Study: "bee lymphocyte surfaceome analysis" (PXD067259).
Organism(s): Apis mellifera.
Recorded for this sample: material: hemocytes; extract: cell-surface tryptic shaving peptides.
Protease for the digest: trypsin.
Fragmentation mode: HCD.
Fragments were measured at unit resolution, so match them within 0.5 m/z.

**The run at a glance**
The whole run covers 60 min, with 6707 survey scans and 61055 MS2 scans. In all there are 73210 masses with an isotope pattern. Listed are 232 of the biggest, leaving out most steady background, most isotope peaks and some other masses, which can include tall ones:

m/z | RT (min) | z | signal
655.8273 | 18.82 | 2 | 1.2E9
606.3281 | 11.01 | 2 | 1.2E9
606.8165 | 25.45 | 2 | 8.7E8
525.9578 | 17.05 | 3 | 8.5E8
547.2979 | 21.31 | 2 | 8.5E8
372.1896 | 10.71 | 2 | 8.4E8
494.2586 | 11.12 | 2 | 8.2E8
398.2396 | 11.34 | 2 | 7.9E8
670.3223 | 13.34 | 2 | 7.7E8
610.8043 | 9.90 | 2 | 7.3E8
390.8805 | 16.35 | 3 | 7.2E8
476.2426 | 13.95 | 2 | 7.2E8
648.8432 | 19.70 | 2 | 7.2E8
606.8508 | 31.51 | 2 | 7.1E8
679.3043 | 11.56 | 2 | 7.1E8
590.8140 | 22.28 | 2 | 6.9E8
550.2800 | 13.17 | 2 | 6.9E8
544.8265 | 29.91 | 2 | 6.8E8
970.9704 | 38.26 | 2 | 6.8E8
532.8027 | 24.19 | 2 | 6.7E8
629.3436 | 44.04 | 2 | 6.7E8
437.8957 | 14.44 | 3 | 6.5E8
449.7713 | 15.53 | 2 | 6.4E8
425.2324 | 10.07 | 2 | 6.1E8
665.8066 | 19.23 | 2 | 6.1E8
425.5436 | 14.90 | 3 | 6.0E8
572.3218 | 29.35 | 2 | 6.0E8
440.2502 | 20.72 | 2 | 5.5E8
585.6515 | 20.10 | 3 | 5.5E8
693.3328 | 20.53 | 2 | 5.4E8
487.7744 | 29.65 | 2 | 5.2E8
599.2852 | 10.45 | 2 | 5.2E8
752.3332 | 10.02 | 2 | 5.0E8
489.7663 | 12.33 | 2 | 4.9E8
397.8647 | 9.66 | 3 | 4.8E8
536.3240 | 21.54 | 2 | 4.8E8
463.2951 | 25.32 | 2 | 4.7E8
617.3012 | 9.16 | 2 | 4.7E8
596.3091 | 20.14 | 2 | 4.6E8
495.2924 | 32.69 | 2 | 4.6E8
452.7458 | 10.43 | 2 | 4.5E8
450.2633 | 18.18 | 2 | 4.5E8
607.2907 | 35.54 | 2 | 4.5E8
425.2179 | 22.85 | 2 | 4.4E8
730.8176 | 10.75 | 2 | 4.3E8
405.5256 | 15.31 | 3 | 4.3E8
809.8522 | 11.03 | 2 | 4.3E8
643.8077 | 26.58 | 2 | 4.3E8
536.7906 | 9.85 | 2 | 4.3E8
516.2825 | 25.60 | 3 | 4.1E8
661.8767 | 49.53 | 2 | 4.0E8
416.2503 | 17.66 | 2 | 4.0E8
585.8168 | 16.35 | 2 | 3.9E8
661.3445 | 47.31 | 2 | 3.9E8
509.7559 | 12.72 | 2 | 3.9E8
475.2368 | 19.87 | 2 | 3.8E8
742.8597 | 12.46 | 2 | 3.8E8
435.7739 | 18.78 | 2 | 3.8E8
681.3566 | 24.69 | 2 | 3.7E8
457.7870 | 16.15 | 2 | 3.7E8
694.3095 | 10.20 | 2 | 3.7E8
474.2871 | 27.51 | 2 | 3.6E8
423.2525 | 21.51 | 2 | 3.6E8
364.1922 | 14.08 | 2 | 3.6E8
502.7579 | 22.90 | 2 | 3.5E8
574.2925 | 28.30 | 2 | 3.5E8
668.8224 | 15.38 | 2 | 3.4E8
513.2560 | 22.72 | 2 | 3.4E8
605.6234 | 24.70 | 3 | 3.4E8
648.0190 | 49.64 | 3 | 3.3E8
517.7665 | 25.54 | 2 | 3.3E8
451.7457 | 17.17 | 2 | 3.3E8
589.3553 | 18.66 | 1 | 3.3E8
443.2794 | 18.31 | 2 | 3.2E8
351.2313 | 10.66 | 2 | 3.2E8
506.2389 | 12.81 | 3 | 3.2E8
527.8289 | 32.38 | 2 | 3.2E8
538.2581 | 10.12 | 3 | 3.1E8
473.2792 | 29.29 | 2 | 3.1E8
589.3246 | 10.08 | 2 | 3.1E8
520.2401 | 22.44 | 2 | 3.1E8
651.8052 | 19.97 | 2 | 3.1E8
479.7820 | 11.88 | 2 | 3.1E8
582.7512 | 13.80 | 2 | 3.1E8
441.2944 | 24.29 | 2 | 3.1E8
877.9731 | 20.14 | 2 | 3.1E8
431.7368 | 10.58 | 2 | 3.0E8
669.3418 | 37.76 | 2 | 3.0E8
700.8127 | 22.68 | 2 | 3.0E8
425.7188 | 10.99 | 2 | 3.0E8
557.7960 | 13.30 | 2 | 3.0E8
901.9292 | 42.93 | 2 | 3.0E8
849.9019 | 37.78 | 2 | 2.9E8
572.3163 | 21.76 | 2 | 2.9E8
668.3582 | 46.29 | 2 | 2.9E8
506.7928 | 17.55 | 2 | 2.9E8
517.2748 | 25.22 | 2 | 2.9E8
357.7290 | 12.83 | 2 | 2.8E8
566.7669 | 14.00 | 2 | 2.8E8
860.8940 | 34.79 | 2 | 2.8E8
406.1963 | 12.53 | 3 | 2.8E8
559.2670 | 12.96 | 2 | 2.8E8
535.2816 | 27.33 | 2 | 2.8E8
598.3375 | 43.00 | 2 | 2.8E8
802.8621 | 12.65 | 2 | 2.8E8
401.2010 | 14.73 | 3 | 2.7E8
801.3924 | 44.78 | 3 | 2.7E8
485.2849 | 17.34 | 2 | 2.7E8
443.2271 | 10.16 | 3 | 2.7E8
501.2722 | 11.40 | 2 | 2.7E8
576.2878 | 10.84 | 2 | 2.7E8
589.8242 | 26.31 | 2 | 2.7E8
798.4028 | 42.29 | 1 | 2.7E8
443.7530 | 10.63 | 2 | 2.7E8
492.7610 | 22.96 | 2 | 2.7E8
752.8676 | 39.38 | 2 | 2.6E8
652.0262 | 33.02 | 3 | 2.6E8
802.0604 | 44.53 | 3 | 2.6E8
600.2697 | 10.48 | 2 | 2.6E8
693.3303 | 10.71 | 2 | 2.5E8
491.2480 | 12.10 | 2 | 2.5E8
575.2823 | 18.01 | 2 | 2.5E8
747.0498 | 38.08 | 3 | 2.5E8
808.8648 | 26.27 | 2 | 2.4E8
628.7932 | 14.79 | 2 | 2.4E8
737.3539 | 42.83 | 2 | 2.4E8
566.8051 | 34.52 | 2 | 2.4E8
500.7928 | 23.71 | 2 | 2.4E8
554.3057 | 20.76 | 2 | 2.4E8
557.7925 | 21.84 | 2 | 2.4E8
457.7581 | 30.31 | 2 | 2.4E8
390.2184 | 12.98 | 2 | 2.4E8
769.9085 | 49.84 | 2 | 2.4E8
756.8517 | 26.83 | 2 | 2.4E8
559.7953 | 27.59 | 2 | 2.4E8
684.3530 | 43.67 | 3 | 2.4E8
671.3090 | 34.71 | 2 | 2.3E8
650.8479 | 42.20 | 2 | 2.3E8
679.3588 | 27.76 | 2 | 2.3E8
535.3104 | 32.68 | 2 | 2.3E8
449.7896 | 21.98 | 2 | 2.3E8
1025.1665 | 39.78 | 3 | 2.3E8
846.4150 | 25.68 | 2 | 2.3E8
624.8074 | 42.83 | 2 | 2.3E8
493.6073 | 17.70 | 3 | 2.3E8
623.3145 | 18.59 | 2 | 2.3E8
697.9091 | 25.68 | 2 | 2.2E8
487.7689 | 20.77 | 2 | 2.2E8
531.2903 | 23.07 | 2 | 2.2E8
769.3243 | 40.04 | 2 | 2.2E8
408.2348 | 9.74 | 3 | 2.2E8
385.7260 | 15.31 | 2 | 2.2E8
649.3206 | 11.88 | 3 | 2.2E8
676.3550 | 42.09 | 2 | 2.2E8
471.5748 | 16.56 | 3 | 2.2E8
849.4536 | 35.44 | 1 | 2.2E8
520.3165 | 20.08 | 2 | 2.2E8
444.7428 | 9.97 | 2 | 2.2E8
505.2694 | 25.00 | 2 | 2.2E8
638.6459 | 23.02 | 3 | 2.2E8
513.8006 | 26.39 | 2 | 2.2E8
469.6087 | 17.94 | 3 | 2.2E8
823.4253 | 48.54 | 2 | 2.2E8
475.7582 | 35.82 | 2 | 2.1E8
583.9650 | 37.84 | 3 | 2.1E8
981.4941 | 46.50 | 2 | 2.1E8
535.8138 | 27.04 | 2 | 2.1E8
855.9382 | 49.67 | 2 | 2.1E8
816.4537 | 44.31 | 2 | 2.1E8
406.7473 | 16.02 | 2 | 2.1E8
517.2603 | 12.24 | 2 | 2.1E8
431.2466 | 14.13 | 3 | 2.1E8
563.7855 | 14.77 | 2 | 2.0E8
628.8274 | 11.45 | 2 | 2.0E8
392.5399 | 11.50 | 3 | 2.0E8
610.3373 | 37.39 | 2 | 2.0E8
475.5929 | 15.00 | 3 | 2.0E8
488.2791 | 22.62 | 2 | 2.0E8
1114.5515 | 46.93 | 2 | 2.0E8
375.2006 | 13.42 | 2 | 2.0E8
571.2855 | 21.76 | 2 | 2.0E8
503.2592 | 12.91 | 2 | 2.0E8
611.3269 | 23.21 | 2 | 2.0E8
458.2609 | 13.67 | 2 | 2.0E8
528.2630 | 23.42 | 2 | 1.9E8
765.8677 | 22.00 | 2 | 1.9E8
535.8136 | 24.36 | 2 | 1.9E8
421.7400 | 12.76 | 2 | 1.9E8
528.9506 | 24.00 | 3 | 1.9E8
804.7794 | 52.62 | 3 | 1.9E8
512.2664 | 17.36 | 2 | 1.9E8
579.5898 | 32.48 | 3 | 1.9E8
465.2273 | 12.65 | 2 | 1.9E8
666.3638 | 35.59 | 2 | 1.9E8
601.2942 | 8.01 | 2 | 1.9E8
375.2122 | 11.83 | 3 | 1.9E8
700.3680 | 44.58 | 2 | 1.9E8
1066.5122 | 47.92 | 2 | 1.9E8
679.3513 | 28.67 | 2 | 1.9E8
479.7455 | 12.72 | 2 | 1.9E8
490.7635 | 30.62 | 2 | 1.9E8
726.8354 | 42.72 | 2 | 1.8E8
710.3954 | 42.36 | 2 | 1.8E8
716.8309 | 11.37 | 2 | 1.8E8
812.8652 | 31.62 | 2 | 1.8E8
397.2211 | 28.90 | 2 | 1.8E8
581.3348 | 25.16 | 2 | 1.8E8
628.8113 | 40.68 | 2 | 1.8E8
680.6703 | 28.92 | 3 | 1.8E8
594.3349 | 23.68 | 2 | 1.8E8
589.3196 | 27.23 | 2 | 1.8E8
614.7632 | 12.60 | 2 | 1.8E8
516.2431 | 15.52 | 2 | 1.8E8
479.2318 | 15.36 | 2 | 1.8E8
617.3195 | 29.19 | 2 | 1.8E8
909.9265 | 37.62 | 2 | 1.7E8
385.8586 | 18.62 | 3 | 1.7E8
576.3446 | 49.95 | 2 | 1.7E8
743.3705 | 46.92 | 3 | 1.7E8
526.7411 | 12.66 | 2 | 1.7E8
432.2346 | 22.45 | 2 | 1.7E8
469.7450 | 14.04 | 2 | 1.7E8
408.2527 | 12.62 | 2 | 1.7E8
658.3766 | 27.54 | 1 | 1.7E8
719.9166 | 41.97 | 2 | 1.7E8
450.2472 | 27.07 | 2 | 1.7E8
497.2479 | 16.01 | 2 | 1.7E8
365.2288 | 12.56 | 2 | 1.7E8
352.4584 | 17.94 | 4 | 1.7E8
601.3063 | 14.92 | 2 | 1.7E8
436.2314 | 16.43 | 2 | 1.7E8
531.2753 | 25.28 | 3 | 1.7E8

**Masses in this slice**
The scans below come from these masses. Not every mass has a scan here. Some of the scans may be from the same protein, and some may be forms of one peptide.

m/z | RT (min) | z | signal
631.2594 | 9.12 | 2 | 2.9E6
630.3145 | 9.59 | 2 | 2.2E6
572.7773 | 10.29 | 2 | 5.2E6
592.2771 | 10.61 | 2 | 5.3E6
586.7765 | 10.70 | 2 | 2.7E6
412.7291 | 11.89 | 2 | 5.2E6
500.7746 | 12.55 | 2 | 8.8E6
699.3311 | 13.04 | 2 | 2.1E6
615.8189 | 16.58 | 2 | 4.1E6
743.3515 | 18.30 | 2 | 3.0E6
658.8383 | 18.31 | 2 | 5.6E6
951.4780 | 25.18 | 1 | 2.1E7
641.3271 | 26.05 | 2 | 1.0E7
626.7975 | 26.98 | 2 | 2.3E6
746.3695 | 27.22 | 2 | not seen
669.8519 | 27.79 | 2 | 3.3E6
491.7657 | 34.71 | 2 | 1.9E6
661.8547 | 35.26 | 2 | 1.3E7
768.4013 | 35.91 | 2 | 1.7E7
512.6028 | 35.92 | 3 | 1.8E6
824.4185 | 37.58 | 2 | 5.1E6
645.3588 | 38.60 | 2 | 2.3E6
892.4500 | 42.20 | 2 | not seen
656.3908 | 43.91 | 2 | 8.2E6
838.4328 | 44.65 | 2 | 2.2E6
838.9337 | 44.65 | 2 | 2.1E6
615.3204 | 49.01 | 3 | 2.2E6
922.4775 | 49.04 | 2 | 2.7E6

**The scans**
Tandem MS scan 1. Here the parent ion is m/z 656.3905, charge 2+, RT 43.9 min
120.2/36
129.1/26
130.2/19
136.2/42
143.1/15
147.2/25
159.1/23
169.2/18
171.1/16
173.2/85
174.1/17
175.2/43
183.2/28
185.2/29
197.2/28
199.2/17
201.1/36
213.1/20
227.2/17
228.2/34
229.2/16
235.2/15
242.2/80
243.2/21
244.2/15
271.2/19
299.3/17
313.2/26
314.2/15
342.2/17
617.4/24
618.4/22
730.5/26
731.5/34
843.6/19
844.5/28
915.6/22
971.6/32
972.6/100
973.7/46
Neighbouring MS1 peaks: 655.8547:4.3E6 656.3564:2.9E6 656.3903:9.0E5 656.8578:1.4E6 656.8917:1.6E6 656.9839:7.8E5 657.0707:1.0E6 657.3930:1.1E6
Candidate sequences:
* AGLVGALLNTNLR (0.99)
Peak assignments: 242.2 is b3, 175.2 is y1, 971.6 is y9, 730.5 is y6, 129.1 is b2, 313.2 is a4, 617.4 is y5, 843.6 is y7, 271.2 is y2-NH3

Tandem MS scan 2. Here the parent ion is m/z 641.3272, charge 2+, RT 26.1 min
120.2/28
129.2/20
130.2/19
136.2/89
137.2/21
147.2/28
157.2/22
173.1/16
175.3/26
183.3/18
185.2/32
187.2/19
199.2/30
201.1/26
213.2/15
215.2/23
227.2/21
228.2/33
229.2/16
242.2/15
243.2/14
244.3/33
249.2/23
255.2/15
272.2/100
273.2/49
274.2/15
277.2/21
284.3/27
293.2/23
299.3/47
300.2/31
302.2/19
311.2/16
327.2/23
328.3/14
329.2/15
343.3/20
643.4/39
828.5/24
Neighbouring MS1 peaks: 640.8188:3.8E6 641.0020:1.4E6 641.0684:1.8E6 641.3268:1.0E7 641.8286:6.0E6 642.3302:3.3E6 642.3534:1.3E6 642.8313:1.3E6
Candidate sequences:
* YYEIIVNDPR (0.65)
Peak assignments: 272.2 is y2, 299.3 is a2, 175.3 is y1, 327.2 is b2, 157.2 is y1-H2O, 255.2 is y2-NH3

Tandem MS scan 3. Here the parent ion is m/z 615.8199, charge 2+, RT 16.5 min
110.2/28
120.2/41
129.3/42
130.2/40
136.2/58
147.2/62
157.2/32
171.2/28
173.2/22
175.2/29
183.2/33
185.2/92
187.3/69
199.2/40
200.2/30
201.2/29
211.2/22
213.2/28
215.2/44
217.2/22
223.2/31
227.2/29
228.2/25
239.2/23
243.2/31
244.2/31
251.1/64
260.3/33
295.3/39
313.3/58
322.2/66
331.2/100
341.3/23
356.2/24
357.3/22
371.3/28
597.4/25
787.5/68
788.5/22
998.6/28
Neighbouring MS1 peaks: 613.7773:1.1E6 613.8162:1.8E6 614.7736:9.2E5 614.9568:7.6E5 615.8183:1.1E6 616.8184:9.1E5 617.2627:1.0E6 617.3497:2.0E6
Candidate sequences:
* ESNIGLNNEIK (0.99)
Peak assignments: 331.2 is b3, 787.5 is y7, 147.2 is y1, 313.3 is b3-H2O, 129.3 is y1-H2O, 199.2 is b2-H2O, 260.3 is y2, 371.3 is y3-H2O, 597.4 is b6-NH3, 217.2 is b2, 788.5 is y7 isotope

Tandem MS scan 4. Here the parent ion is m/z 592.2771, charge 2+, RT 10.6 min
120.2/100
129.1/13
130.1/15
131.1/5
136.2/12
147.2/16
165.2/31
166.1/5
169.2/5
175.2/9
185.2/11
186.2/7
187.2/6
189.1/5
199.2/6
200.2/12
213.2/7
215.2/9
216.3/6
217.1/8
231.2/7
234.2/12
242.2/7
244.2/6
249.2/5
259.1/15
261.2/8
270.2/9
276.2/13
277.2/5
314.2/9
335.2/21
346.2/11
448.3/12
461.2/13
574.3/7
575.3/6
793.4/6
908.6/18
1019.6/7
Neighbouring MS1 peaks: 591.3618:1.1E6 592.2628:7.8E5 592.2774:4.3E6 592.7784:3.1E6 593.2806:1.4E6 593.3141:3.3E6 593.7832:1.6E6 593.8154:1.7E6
Candidate sequences:
* FQDSEEITSK (0.99)
Peak assignments: 335.2 is y3, 908.6 is y8, 147.2 is y1, 130.1 is y1-NH3, 259.1 is b2-NH3, 276.2 is b2, 461.2 is b4-NH3, 129.1 is y1-H2O, 234.2 is y2, 448.3 is y4, 793.4 is y7

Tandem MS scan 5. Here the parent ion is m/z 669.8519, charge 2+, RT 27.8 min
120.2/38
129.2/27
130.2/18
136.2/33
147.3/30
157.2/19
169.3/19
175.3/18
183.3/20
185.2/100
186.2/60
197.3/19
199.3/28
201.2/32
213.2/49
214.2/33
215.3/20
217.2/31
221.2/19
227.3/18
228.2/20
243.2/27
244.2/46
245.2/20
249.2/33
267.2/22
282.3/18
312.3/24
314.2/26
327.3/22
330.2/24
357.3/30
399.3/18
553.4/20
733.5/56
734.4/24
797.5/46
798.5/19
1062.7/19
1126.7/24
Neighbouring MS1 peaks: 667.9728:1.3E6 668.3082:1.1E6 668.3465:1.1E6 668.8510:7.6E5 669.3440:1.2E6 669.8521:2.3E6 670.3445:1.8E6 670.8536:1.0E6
Candidate sequences:
* VLSELPM[Oxidation]TGTFK (0.90)
Peak assignments: 185.2 is a2, 213.2 is b2, 797.5 is y7, 120.2 is imm F, 147.3 is y1, 129.2 is y1-H2O, 1126.7 is y10, 553.4 is y5, 798.5 is y7 isotope, 399.3 is y7++, 282.3 is b3-H2O

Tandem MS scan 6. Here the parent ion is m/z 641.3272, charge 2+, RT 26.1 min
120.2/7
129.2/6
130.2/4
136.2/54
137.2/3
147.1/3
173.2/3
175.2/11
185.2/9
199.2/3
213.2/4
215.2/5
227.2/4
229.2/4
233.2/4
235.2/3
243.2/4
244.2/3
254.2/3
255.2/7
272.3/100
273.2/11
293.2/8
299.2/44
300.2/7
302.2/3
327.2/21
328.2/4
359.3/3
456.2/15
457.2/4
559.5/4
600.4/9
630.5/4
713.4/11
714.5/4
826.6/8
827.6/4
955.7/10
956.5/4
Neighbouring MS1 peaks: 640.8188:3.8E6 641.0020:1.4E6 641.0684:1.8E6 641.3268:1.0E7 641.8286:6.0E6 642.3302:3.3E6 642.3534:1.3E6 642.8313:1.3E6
Candidate sequences:
* YYEIIVNDPR (0.99)
Peak assignments: 272.3 is y2, 299.2 is a2, 327.2 is b2, 456.2 is b3, 175.2 is y1, 713.4 is y6, 955.7 is y8, 600.4 is y5, 826.6 is y7, 255.2 is y2-NH3, 714.5 is y6 isotope, 827.6 is y7 isotope, 956.5 is y8 isotope, 457.2 is b3 isotope, 254.2 is y2-H2O

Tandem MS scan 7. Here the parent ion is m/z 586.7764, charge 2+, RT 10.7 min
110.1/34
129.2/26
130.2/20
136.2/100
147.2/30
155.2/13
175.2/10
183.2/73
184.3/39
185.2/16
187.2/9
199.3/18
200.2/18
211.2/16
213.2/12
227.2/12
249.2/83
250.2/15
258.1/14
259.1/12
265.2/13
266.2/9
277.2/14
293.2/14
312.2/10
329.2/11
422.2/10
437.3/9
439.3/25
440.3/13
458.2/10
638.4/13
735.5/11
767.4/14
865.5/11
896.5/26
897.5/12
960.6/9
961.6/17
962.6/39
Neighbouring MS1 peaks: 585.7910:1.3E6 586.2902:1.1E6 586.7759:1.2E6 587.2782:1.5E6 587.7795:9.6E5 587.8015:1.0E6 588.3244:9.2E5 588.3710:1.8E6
Candidate sequences:
* LYEEAQYEK (0.99)
Peak assignments: 136.2 is imm Y, 249.2 is a2, 147.2 is y1, 896.5 is y7, 129.2 is y1-H2O, 439.3 is y3, 277.2 is b2, 767.4 is y6, 258.1 is y2-H2O, 638.4 is y5, 897.5 is b7, 422.2 is y3-NH3

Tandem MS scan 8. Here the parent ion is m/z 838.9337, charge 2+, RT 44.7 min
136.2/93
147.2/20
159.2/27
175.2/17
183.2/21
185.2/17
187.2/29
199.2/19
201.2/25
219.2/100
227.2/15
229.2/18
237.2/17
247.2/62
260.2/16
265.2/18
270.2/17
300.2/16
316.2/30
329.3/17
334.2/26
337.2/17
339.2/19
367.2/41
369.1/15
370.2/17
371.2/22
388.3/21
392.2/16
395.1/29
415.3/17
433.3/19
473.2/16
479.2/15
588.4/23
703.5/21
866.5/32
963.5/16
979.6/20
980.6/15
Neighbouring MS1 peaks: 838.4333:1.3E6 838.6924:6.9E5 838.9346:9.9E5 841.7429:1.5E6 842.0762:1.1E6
Candidate sequences:
* FVYTSVIYDAEQIK via the M+1 peak (0.99)
Peak assignments: 219.2 is a2, 136.2 is imm Y, 247.2 is b2, 866.5 is y7, 588.4 is y5, 703.5 is y6, 388.3 is y3, 979.6 is y8, 147.2 is y1, 229.2 is b2-H2O, 370.2 is y3-H2O, 260.2 is y2, 392.2 is b3-H2O, 980.6 is y8 isotope

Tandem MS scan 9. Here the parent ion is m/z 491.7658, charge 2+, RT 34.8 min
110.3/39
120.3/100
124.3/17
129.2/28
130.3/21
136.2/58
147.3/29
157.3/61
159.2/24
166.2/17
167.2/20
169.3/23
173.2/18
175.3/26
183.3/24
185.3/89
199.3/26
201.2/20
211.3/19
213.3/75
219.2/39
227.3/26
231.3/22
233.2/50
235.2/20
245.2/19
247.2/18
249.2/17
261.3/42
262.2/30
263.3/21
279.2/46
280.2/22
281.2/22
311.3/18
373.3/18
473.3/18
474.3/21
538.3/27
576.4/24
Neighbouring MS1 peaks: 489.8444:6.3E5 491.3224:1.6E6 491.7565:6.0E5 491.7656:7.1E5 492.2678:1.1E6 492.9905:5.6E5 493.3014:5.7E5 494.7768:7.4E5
Candidate sequences:
* IAFIFEDK (0.99)
Peak assignments: 120.3 is imm F, 185.3 is b2, 157.3 is a2, 147.3 is y1, 129.2 is y1-H2O, 538.3 is y4, 167.2 is b2-H2O, 245.2 is y2-NH3, 373.3 is y3-H2O

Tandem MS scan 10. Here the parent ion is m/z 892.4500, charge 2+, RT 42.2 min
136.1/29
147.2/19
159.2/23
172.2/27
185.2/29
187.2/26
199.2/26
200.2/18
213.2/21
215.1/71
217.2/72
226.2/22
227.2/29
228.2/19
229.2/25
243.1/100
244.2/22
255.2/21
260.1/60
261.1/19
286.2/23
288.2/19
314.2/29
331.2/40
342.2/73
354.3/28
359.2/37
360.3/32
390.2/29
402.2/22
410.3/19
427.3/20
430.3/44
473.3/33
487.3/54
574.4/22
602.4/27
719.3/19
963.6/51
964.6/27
Candidate sequences:
* AGMVAIYDPEYTLNVK (0.99)
Peak assignments: 342.2 is y3-H2O, 260.1 is b3, 963.6 is y8, 430.3 is b5, 331.2 is a4, 359.2 is b4, 473.3 is y4, 360.3 is y3, 136.1 is imm Y, 964.6 is y8 isotope, 229.2 is y2-NH3, 402.2 is a5, 574.4 is y5, 147.2 is y1, 719.3 is y6-H2O

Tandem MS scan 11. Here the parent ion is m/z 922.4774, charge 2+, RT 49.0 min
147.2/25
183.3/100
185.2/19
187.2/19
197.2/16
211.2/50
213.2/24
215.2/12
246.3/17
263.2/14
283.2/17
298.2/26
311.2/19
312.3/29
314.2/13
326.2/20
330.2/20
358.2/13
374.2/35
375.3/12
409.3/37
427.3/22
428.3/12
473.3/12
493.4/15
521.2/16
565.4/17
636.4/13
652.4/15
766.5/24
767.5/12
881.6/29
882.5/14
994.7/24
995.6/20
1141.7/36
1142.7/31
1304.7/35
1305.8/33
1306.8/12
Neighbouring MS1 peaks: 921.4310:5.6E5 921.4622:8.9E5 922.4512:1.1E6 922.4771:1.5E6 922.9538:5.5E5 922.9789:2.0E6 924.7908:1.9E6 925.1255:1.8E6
Candidate sequences:
* ITDPIYFLDNSGVYVK (0.99)
Peak assignments: 409.3 is y3, 1141.7 is y10, 1304.7 is y11, 1305.8 is y11 isotope, 1142.7 is y10 isotope, 312.3 is b3-H2O, 881.6 is y8, 147.2 is y1, 766.5 is y7, 994.7 is y9, 427.3 is b4, 330.2 is b3, 187.2 is a2, 246.3 is y2, 565.4 is y5, 197.2 is b2-H2O, 652.4 is y6, 882.5 is y8 isotope, 215.2 is b2, 767.5 is y7 isotope

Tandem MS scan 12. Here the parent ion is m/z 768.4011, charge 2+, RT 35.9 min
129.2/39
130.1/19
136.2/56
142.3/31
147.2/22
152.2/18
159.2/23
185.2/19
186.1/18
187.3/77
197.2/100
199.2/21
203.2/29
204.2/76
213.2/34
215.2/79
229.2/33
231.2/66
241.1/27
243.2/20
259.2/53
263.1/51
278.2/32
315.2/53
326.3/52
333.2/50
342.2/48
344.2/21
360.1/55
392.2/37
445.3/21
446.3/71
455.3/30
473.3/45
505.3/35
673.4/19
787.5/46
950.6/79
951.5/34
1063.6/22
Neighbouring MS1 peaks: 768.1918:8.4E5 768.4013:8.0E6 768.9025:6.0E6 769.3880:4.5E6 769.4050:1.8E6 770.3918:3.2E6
Candidate sequences:
* LTEEIYNNILEGK (0.99)
Peak assignments: 197.2 is b2-H2O, 950.6 is y8, 215.2 is b2, 187.3 is a2, 204.2 is y2, 446.3 is y4, 136.2 is imm Y, 326.3 is b3-H2O, 333.2 is y3, 787.5 is y7, 473.3 is b4, 129.2 is y1-H2O, 951.5 is y8 isotope, 455.3 is b4-H2O, 1063.6 is y9, 147.2 is y1, 344.2 is b3, 445.3 is a4, 673.4 is y6

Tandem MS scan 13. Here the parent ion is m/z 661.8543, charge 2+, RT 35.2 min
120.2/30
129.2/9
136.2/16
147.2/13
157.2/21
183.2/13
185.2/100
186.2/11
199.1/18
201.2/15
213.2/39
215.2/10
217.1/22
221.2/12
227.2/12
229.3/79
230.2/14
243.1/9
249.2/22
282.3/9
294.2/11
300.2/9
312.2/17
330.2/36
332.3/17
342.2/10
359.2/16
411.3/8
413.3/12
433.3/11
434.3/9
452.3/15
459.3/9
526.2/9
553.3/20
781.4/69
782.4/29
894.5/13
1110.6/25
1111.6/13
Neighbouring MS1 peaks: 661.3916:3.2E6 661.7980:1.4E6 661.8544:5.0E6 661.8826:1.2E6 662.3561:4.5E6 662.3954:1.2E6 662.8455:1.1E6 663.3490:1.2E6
Against scan 5, this peptide measures about 16.00 Da lighter. Shared peaks include scan 5's b2, y1 and y5. Shifted by that mass: scan 5's y7 to 781.4, y10 to 1110.6.
Candidate sequences:
* VLSELPMTGTFK (0.99)
Peak assignments: 185.2 is a2, 781.4 is y7, 213.2 is b2, 120.2 is imm F, 782.4 is y7 isotope, 1110.6 is y10, 553.3 is y5, 452.3 is y4, 1111.6 is y10 isotope, 147.2 is y1, 894.5 is y8, 294.2 is y2, 300.2 is b3, 282.3 is b3-H2O, 129.2 is y1-H2O, 411.3 is b4-H2O

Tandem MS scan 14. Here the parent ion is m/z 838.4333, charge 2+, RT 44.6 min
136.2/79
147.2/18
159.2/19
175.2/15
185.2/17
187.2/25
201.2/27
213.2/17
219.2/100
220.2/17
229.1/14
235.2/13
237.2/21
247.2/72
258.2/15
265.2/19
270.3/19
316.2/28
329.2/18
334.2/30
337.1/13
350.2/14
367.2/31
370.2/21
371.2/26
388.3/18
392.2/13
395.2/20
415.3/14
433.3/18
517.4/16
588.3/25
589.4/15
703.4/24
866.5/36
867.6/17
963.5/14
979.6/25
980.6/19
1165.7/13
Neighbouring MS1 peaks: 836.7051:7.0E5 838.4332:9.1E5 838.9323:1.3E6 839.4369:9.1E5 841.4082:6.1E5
Candidate sequences:
* FVYTSVIYDAEQIK (0.99)
Peak assignments: 219.2 is a2, 136.2 is imm Y, 247.2 is b2, 866.5 is y7, 371.2 is y3-NH3, 979.6 is y8, 588.3 is y5, 703.4 is y6, 370.2 is y3-H2O, 980.6 is y8 isotope, 147.2 is y1, 388.3 is y3, 867.6 is y7 isotope, 517.4 is y4, 229.1 is b2-H2O, 1165.7 is y10, 392.2 is b3-H2O

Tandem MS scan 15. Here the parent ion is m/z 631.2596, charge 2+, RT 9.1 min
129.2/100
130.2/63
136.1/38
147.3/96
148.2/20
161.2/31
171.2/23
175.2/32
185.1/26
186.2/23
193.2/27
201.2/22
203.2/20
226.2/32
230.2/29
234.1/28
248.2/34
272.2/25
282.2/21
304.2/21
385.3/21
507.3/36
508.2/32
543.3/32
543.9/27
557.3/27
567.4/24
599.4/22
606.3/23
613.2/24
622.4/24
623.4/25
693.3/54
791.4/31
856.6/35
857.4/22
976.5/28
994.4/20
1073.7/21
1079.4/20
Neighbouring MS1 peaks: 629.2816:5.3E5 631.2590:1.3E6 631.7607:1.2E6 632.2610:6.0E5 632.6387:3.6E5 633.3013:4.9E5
Candidate sequences: unknown

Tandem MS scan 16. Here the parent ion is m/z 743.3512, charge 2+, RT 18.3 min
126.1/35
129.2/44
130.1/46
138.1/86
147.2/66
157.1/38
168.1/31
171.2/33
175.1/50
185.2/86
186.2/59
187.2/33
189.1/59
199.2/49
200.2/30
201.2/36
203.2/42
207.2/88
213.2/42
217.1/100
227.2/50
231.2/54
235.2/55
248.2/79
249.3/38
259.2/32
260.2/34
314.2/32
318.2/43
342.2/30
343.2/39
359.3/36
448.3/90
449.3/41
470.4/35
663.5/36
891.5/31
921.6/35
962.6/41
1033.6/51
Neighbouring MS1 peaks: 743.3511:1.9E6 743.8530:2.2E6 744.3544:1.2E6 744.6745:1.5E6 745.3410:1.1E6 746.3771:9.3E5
Candidate sequences:
* FSTTEEETIAETK (0.90)
Peak assignments: 217.1 is b2-H2O, 448.3 is y4, 207.2 is a2, 248.2 is y2, 147.2 is y1, 235.2 is b2, 129.2 is y1-H2O, 318.2 is b3-H2O

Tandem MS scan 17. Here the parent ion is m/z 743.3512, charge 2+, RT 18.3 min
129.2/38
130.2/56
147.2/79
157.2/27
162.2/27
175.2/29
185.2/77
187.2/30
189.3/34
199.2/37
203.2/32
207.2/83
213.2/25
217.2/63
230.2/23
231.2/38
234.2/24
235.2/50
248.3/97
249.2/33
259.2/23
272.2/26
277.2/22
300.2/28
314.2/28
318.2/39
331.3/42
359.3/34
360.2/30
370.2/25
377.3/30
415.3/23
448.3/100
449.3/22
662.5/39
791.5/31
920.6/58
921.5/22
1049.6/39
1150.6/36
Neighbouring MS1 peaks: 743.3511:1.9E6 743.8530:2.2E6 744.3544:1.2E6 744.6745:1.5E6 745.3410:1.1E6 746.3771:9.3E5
Same precursor as scan 16 and at about the same time. The peaks in common include scan 16's b2, y1, y2 and y4.
Candidate sequences:
* FSTTEEETIAETK (0.99)
Peak assignments: 448.3 is y4, 248.3 is y2, 207.2 is a2, 147.2 is y1, 217.2 is b2-H2O, 920.6 is y8, 130.2 is y1-NH3, 235.2 is b2, 318.2 is b3-H2O, 1049.6 is y9, 662.5 is y6, 129.2 is y1-H2O, 1150.6 is y10, 791.5 is y7, 377.3 is y3, 230.2 is y2-H2O, 921.5 is y8 isotope, 449.3 is y4 isotope

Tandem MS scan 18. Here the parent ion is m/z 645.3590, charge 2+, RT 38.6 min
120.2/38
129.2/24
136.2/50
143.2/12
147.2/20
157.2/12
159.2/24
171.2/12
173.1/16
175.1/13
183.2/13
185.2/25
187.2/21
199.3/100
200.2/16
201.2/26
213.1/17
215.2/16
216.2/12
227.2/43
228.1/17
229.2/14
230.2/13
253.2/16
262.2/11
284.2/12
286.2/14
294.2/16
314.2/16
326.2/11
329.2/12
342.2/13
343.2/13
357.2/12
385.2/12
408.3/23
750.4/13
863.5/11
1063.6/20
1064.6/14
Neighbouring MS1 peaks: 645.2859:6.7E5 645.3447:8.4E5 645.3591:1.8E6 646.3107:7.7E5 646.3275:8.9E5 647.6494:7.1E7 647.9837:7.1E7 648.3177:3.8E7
Candidate sequences:
* LIAEIDNLNFK (0.99)
Peak assignments: 199.3 is a2, 227.2 is b2, 120.2 is imm F, 129.2 is y1-H2O, 408.3 is y3, 147.2 is y1, 1063.6 is y9, 294.2 is y2, 1064.6 is y9 isotope, 750.4 is y6, 863.5 is y7

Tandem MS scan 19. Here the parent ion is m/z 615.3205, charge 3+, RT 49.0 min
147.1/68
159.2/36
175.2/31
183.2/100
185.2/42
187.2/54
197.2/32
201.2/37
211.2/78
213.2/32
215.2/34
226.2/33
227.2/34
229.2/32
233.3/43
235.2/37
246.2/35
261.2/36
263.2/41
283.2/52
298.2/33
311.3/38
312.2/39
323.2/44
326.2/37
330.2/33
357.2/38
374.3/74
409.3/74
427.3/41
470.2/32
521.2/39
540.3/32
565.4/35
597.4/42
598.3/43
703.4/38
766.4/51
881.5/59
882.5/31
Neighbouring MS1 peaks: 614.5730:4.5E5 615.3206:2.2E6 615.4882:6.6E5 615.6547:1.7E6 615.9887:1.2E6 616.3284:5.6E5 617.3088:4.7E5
The same neutral mass as scan 11, in a different charge state and at about the same time. The peaks in common include that scan's b3, b4, y1, y2, y3, y5, y7 and y8.
Candidate sequences:
* ITDPIYFLDNSGVYVK (0.99)
Peak assignments: 409.3 is y3, 147.1 is y1, 881.5 is y8, 187.2 is a2, 766.4 is y7, 427.3 is b4, 312.2 is b3-H2O, 703.4 is b6, 565.4 is y5, 246.2 is y2, 215.2 is b2, 330.2 is b3, 197.2 is b2-H2O, 540.3 is b5, 882.5 is y8 isotope

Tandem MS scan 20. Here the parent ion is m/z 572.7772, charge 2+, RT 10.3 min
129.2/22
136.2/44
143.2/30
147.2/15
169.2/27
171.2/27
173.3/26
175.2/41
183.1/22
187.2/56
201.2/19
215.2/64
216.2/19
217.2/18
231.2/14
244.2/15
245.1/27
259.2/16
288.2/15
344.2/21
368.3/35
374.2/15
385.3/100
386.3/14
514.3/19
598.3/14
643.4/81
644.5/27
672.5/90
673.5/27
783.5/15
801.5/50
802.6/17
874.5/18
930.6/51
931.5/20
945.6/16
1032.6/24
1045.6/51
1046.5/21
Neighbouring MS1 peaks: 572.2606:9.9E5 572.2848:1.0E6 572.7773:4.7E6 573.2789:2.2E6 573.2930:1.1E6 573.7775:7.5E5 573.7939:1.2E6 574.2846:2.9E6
Candidate sequences:
* VDEETGEPLR (0.99)
Peak assignments: 385.3 is y3, 672.5 is y6, 215.2 is b2, 187.2 is a2, 1045.6 is y9, 930.6 is y8, 801.5 is y7, 175.2 is y1, 368.3 is y3-NH3, 673.5 is y6 isotope, 1046.5 is y9 isotope, 344.2 is b3, 931.5 is y8 isotope, 514.3 is y4, 802.6 is y7 isotope, 783.5 is y7-H2O, 288.2 is y2, 386.3 is y3 isotope

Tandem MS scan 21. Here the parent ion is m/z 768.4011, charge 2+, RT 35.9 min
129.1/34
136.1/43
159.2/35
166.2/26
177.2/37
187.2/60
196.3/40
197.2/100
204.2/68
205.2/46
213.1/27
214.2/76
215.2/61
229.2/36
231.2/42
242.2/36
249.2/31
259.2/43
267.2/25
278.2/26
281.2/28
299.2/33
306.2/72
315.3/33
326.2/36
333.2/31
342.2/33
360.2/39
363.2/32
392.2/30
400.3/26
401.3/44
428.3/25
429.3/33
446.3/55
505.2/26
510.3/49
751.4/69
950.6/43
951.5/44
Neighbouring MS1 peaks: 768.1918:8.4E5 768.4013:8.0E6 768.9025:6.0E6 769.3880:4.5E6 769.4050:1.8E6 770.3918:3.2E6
The same precursor as scan 12 and at about the same time. The peaks in common include that scan's y2, y3, y4 and y8.
Candidate sequences:
* LTEEIYNNILEGK (0.90)
Peak assignments: 197.2 is b2-H2O, 204.2 is y2, 187.2 is a2, 446.3 is y4, 950.6 is y8, 136.1 is imm Y, 326.2 is b3-H2O, 129.1 is y1-H2O, 333.2 is y3, 428.3 is y4-H2O

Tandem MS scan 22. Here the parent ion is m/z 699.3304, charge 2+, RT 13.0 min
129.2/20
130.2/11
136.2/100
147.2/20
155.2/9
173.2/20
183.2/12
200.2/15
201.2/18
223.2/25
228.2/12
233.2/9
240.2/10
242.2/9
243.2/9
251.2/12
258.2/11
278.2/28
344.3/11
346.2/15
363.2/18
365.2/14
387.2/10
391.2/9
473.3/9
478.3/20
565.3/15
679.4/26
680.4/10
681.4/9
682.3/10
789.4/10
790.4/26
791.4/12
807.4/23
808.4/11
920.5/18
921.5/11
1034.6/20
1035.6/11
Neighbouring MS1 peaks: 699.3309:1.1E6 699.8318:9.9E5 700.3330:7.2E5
Candidate sequences:
* LSYNIQNSDSEK (0.99)
Peak assignments: 136.2 is imm Y, 679.4 is y6, 790.4 is y7-NH3, 807.4 is y7, 478.3 is y4 or b4, 147.2 is y1, 173.2 is a2, 129.2 is y1-H2O, 1034.6 is y9, 201.2 is b2, 363.2 is y3, 920.5 is y8 or b8, 565.3 is y5, 346.2 is b3-H2O or y3-NH3, 183.2 is b2-H2O, 791.4 is y7-NH3 isotope, 808.4 is y7 isotope, 258.2 is y2-H2O, 680.4 is y6 isotope, 789.4 is y7-H2O

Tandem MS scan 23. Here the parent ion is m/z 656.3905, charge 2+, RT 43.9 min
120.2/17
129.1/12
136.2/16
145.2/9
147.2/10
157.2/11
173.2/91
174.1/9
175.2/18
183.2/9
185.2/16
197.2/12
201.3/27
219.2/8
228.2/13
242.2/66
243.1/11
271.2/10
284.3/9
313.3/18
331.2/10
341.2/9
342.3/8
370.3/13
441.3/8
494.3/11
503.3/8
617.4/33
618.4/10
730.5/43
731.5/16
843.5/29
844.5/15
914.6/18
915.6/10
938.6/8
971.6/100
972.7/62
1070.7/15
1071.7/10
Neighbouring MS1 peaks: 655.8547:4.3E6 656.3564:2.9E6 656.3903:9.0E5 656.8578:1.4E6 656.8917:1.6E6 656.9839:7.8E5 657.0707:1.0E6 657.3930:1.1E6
The same precursor as scan 1 and at about the same time. The peaks in common include scan 1's b2, b3, y1, y5, y6, y7 and y9.
Candidate sequences:
* AGLVGALLNTNLR (0.99)
Peak assignments: 971.6 is y9, 242.2 is b3, 972.7 is y9 isotope, 730.5 is y6, 617.4 is y5, 843.5 is y7, 313.3 is a4, 175.2 is y1, 914.6 is y8, 731.5 is y6 isotope, 1070.7 is y10, 844.5 is y7 isotope, 370.3 is a5, 129.1 is b2, 157.2 is y1-H2O, 618.4 is y5 isotope, 271.2 is y2-NH3, 915.6 is y8 isotope, 1071.7 is y10 isotope, 341.2 is b4, 441.3 is a6, 503.3 is y4

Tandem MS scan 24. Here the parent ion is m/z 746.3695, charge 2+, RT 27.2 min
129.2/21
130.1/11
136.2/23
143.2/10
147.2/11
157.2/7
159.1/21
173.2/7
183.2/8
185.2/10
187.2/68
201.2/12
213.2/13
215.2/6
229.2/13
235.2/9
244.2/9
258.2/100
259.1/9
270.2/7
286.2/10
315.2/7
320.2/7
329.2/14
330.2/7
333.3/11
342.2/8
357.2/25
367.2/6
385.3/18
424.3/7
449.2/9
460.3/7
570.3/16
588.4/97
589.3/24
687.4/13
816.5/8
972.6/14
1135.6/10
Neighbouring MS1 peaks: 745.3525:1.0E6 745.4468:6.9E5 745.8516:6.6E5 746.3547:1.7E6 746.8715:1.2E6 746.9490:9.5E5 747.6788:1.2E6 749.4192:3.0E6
Candidate sequences:
* DAAVYGVEVPGTEGK (0.99)
Peak assignments: 258.2 is b3, 588.4 is y6, 187.2 is b2, 357.2 is b4, 589.3 is y6 isotope, 136.2 is imm Y, 159.1 is a2, 129.2 is y1-H2O, 570.3 is y6-H2O, 972.6 is y10, 329.2 is a4, 687.4 is y7, 147.2 is y1, 333.3 is y3, 1135.6 is y11, 816.5 is y8, 315.2 is y3-H2O

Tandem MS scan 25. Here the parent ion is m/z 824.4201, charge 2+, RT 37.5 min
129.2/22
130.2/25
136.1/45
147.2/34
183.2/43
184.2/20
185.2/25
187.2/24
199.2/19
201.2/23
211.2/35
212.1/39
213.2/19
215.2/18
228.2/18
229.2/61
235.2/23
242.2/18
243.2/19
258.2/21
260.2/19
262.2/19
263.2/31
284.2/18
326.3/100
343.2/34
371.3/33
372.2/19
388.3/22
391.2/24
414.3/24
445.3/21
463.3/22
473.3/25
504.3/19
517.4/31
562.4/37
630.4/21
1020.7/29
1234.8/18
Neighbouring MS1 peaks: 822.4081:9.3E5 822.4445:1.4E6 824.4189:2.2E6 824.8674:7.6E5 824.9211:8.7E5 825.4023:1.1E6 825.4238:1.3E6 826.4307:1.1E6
Candidate sequences:
* NNNATINFELEQLK (0.99)
Peak assignments: 326.3 is b3-NH3, 229.2 is b2, 212.1 is b2-NH3, 211.2 is b2-H2O, 343.2 is b3, 147.2 is y1, 371.3 is y3-NH3, 517.4 is y4, 1020.7 is y8, 130.2 is y1-NH3, 414.3 is b4, 201.2 is a2, 388.3 is y3, 129.2 is y1-H2O, 630.4 is y5, 260.2 is y2, 243.2 is y2-NH3, 1234.8 is y10, 242.2 is y2-H2O

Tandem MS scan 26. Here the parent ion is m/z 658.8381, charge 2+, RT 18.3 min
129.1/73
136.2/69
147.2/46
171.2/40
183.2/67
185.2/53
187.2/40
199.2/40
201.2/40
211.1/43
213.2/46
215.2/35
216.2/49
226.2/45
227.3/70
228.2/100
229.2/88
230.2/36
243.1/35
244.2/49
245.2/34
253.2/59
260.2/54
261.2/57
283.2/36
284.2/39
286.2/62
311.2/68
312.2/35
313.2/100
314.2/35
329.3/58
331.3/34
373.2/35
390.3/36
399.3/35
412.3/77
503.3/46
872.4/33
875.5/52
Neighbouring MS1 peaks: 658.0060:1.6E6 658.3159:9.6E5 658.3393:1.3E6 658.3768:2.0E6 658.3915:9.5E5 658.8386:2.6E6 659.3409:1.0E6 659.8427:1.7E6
Candidate sequences:
* INTLNEELENK (0.99)
Peak assignments: 228.2 is b2, 129.1 is y1-H2O, 311.2 is b3-H2O, 329.3 is b3, 261.2 is y2, 875.5 is y7, 503.3 is y4, 147.2 is y1, 211.1 is b2-NH3, 390.3 is y3

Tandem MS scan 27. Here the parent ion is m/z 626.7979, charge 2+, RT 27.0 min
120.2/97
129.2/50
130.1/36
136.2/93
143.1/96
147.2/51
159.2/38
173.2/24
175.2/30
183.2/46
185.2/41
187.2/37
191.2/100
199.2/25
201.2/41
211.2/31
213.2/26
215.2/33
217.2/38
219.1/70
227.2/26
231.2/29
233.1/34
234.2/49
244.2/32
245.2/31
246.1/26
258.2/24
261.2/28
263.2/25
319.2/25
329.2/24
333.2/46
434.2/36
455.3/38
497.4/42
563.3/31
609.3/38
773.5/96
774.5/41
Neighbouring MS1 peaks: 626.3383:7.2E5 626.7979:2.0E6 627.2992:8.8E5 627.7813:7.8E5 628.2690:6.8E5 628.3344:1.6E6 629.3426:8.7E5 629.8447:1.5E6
Candidate sequences:
* SMNFPIEDATK (0.99)
Peak assignments: 191.2 is a2, 120.2 is imm F, 773.5 is y7, 219.1 is b2, 147.2 is y1, 129.2 is y1-H2O, 333.2 is b3, 774.5 is y7 isotope, 434.2 is y4, 563.3 is y5, 231.2 is y2-NH3, 319.2 is y3

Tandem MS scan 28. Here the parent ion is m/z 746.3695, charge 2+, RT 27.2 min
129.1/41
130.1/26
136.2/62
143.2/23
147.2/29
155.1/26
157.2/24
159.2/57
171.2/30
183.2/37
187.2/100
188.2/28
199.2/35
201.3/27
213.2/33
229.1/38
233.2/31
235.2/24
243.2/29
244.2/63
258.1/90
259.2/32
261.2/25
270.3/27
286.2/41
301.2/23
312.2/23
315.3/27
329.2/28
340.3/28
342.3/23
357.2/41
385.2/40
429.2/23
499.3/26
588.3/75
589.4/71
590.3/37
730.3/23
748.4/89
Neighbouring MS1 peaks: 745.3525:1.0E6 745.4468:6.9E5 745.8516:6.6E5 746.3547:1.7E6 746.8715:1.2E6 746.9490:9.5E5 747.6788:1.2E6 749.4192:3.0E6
Same precursor as scan 24 and at about the same time. Recurring here: scan 24's b2, b3, b4, y1 and y6.
Candidate sequences:
* DAAVYGVEVPGTEGK (0.90)
Peak assignments: 187.2 is b2, 258.1 is b3, 588.3 is y6, 136.2 is imm Y, 159.2 is a2, 129.1 is y1-H2O, 357.2 is b4, 147.2 is y1, 329.2 is a4

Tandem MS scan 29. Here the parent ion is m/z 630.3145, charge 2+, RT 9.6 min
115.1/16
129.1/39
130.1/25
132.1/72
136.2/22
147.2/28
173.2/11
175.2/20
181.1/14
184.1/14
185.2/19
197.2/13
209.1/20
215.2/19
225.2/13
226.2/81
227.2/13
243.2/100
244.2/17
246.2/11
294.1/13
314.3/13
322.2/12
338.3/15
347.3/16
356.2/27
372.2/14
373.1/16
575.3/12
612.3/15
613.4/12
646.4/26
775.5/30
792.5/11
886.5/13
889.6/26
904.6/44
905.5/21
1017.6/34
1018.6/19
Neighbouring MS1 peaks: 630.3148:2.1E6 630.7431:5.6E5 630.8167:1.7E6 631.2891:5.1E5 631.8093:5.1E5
Candidate sequences:
* NQLEEANNTVK (0.99)
Peak assignments: 243.2 is b2, 226.2 is b2-NH3, 904.6 is y8, 129.1 is y1-H2O, 1017.6 is y9, 775.5 is y7, 147.2 is y1, 356.2 is b3, 646.4 is y6, 905.5 is y8 isotope, 215.2 is a2, 1018.6 is y9 isotope, 347.3 is y3, 338.3 is b3-H2O, 886.5 is y8-H2O, 225.2 is b2-H2O, 575.3 is y5, 246.2 is y2

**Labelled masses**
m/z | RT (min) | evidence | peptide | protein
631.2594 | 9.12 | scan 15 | unassigned | -
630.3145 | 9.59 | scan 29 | NQLEEANNTVK | Golgin subfamily A member 4 (A0A7M7GU73)
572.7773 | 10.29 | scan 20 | VDEETGEPLR | Very long-chain fatty acid transport protein (A0A7M7GV61)
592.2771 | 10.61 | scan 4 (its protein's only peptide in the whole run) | FQDSEEITSK | Uncharacterized protein LOC411058 (A0A7M7L544) (rests on one peptide)
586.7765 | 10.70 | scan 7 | LYEEAQYEK | Large ribosomal subunit protein mL37 (A0A7M7FZP9)
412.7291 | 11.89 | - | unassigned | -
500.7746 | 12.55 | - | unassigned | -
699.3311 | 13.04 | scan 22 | LSYNIQNSDSEK | Golgin subfamily A member 4 (A0A7M7GU73)
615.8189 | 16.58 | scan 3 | ESNIGLNNEIK | Golgin subfamily A member 4 (A0A7M7GU73)
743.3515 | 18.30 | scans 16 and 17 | FSTTEEETIAETK | Golgin subfamily A member 4 (A0A7M7GU73)
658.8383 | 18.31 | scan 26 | INTLNEELENK | Golgin subfamily A member 4 (A0A7M7GU73)
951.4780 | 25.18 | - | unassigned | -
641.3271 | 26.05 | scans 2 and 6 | YYEIIVNDPR | PGAM2
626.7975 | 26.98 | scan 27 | SMNFPIEDATK | Large ribosomal subunit protein mL37 (A0A7M7FZP9)
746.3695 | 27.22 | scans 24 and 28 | DAAVYGVEVPGTEGK | Very long-chain fatty acid transport protein (A0A7M7GV61)
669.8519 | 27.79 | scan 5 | VLSELPM[Oxidation]TGTFK | Very long-chain fatty acid transport protein (A0A7M7GV61)
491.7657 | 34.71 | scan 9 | IAFIFEDK | Very long-chain fatty acid transport protein (A0A7M7GV61)
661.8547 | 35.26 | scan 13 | VLSELPMTGTFK | Very long-chain fatty acid transport protein (A0A7M7GV61)
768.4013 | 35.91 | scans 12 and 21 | LTEEIYNNILEGK | Very long-chain fatty acid transport protein (A0A7M7GV61)
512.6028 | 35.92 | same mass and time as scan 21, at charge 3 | LTEEIYNNILEGK | Very long-chain fatty acid transport protein (A0A7M7GV61)
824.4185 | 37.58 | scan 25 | NNNATINFELEQLK | Golgin subfamily A member 4 (A0A7M7GU73)
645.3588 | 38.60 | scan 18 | LIAEIDNLNFK | Golgin subfamily A member 4 (A0A7M7GU73)
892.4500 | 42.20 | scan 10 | AGMVAIYDPEYTLNVK | Very long-chain fatty acid transport protein (A0A7M7GV61)
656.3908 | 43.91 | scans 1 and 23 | AGLVGALLNTNLR | Very long-chain fatty acid transport protein (A0A7M7GV61)
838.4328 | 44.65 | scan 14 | FVYTSVIYDAEQIK | Large ribosomal subunit protein mL37 (A0A7M7FZP9)
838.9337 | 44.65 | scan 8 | FVYTSVIYDAEQIK via the M+1 peak | Large ribosomal subunit protein mL37 (A0A7M7FZP9)
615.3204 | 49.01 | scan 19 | ITDPIYFLDNSGVYVK | Very long-chain fatty acid transport protein (A0A7M7GV61)
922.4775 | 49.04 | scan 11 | ITDPIYFLDNSGVYVK | Very long-chain fatty acid transport protein (A0A7M7GV61)

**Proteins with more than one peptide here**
- Scans 1, 5, 9, 10, 11, 12, 13, 19, 20, 21, 23, 24 and 28: 8 peptides of Very long-chain fatty acid transport protein (408920, A0A7M7GV61). These scans cover residues 77-84, 133-145, 405-414, 517-547, 568-579 and 595-623 of its 626 residues.
- Scans 3, 16, 17, 18, 22, 25, 26 and 29: 7 peptides of Golgin subfamily A member 4 (LOC725689, A0A7M7GU73). These scans cover residues 412-423, 800-810, 854-864, 918-928, 1027-1040, 1344-1356 and 1381-1391 of its 1714 residues.
- Scans 7, 8, 14 and 27: 3 peptides of Large ribosomal subunit protein mL37 (725854, A0A7M7FZP9). These scans cover residues 39-49, 131-144 and 375-383 of its 406 residues.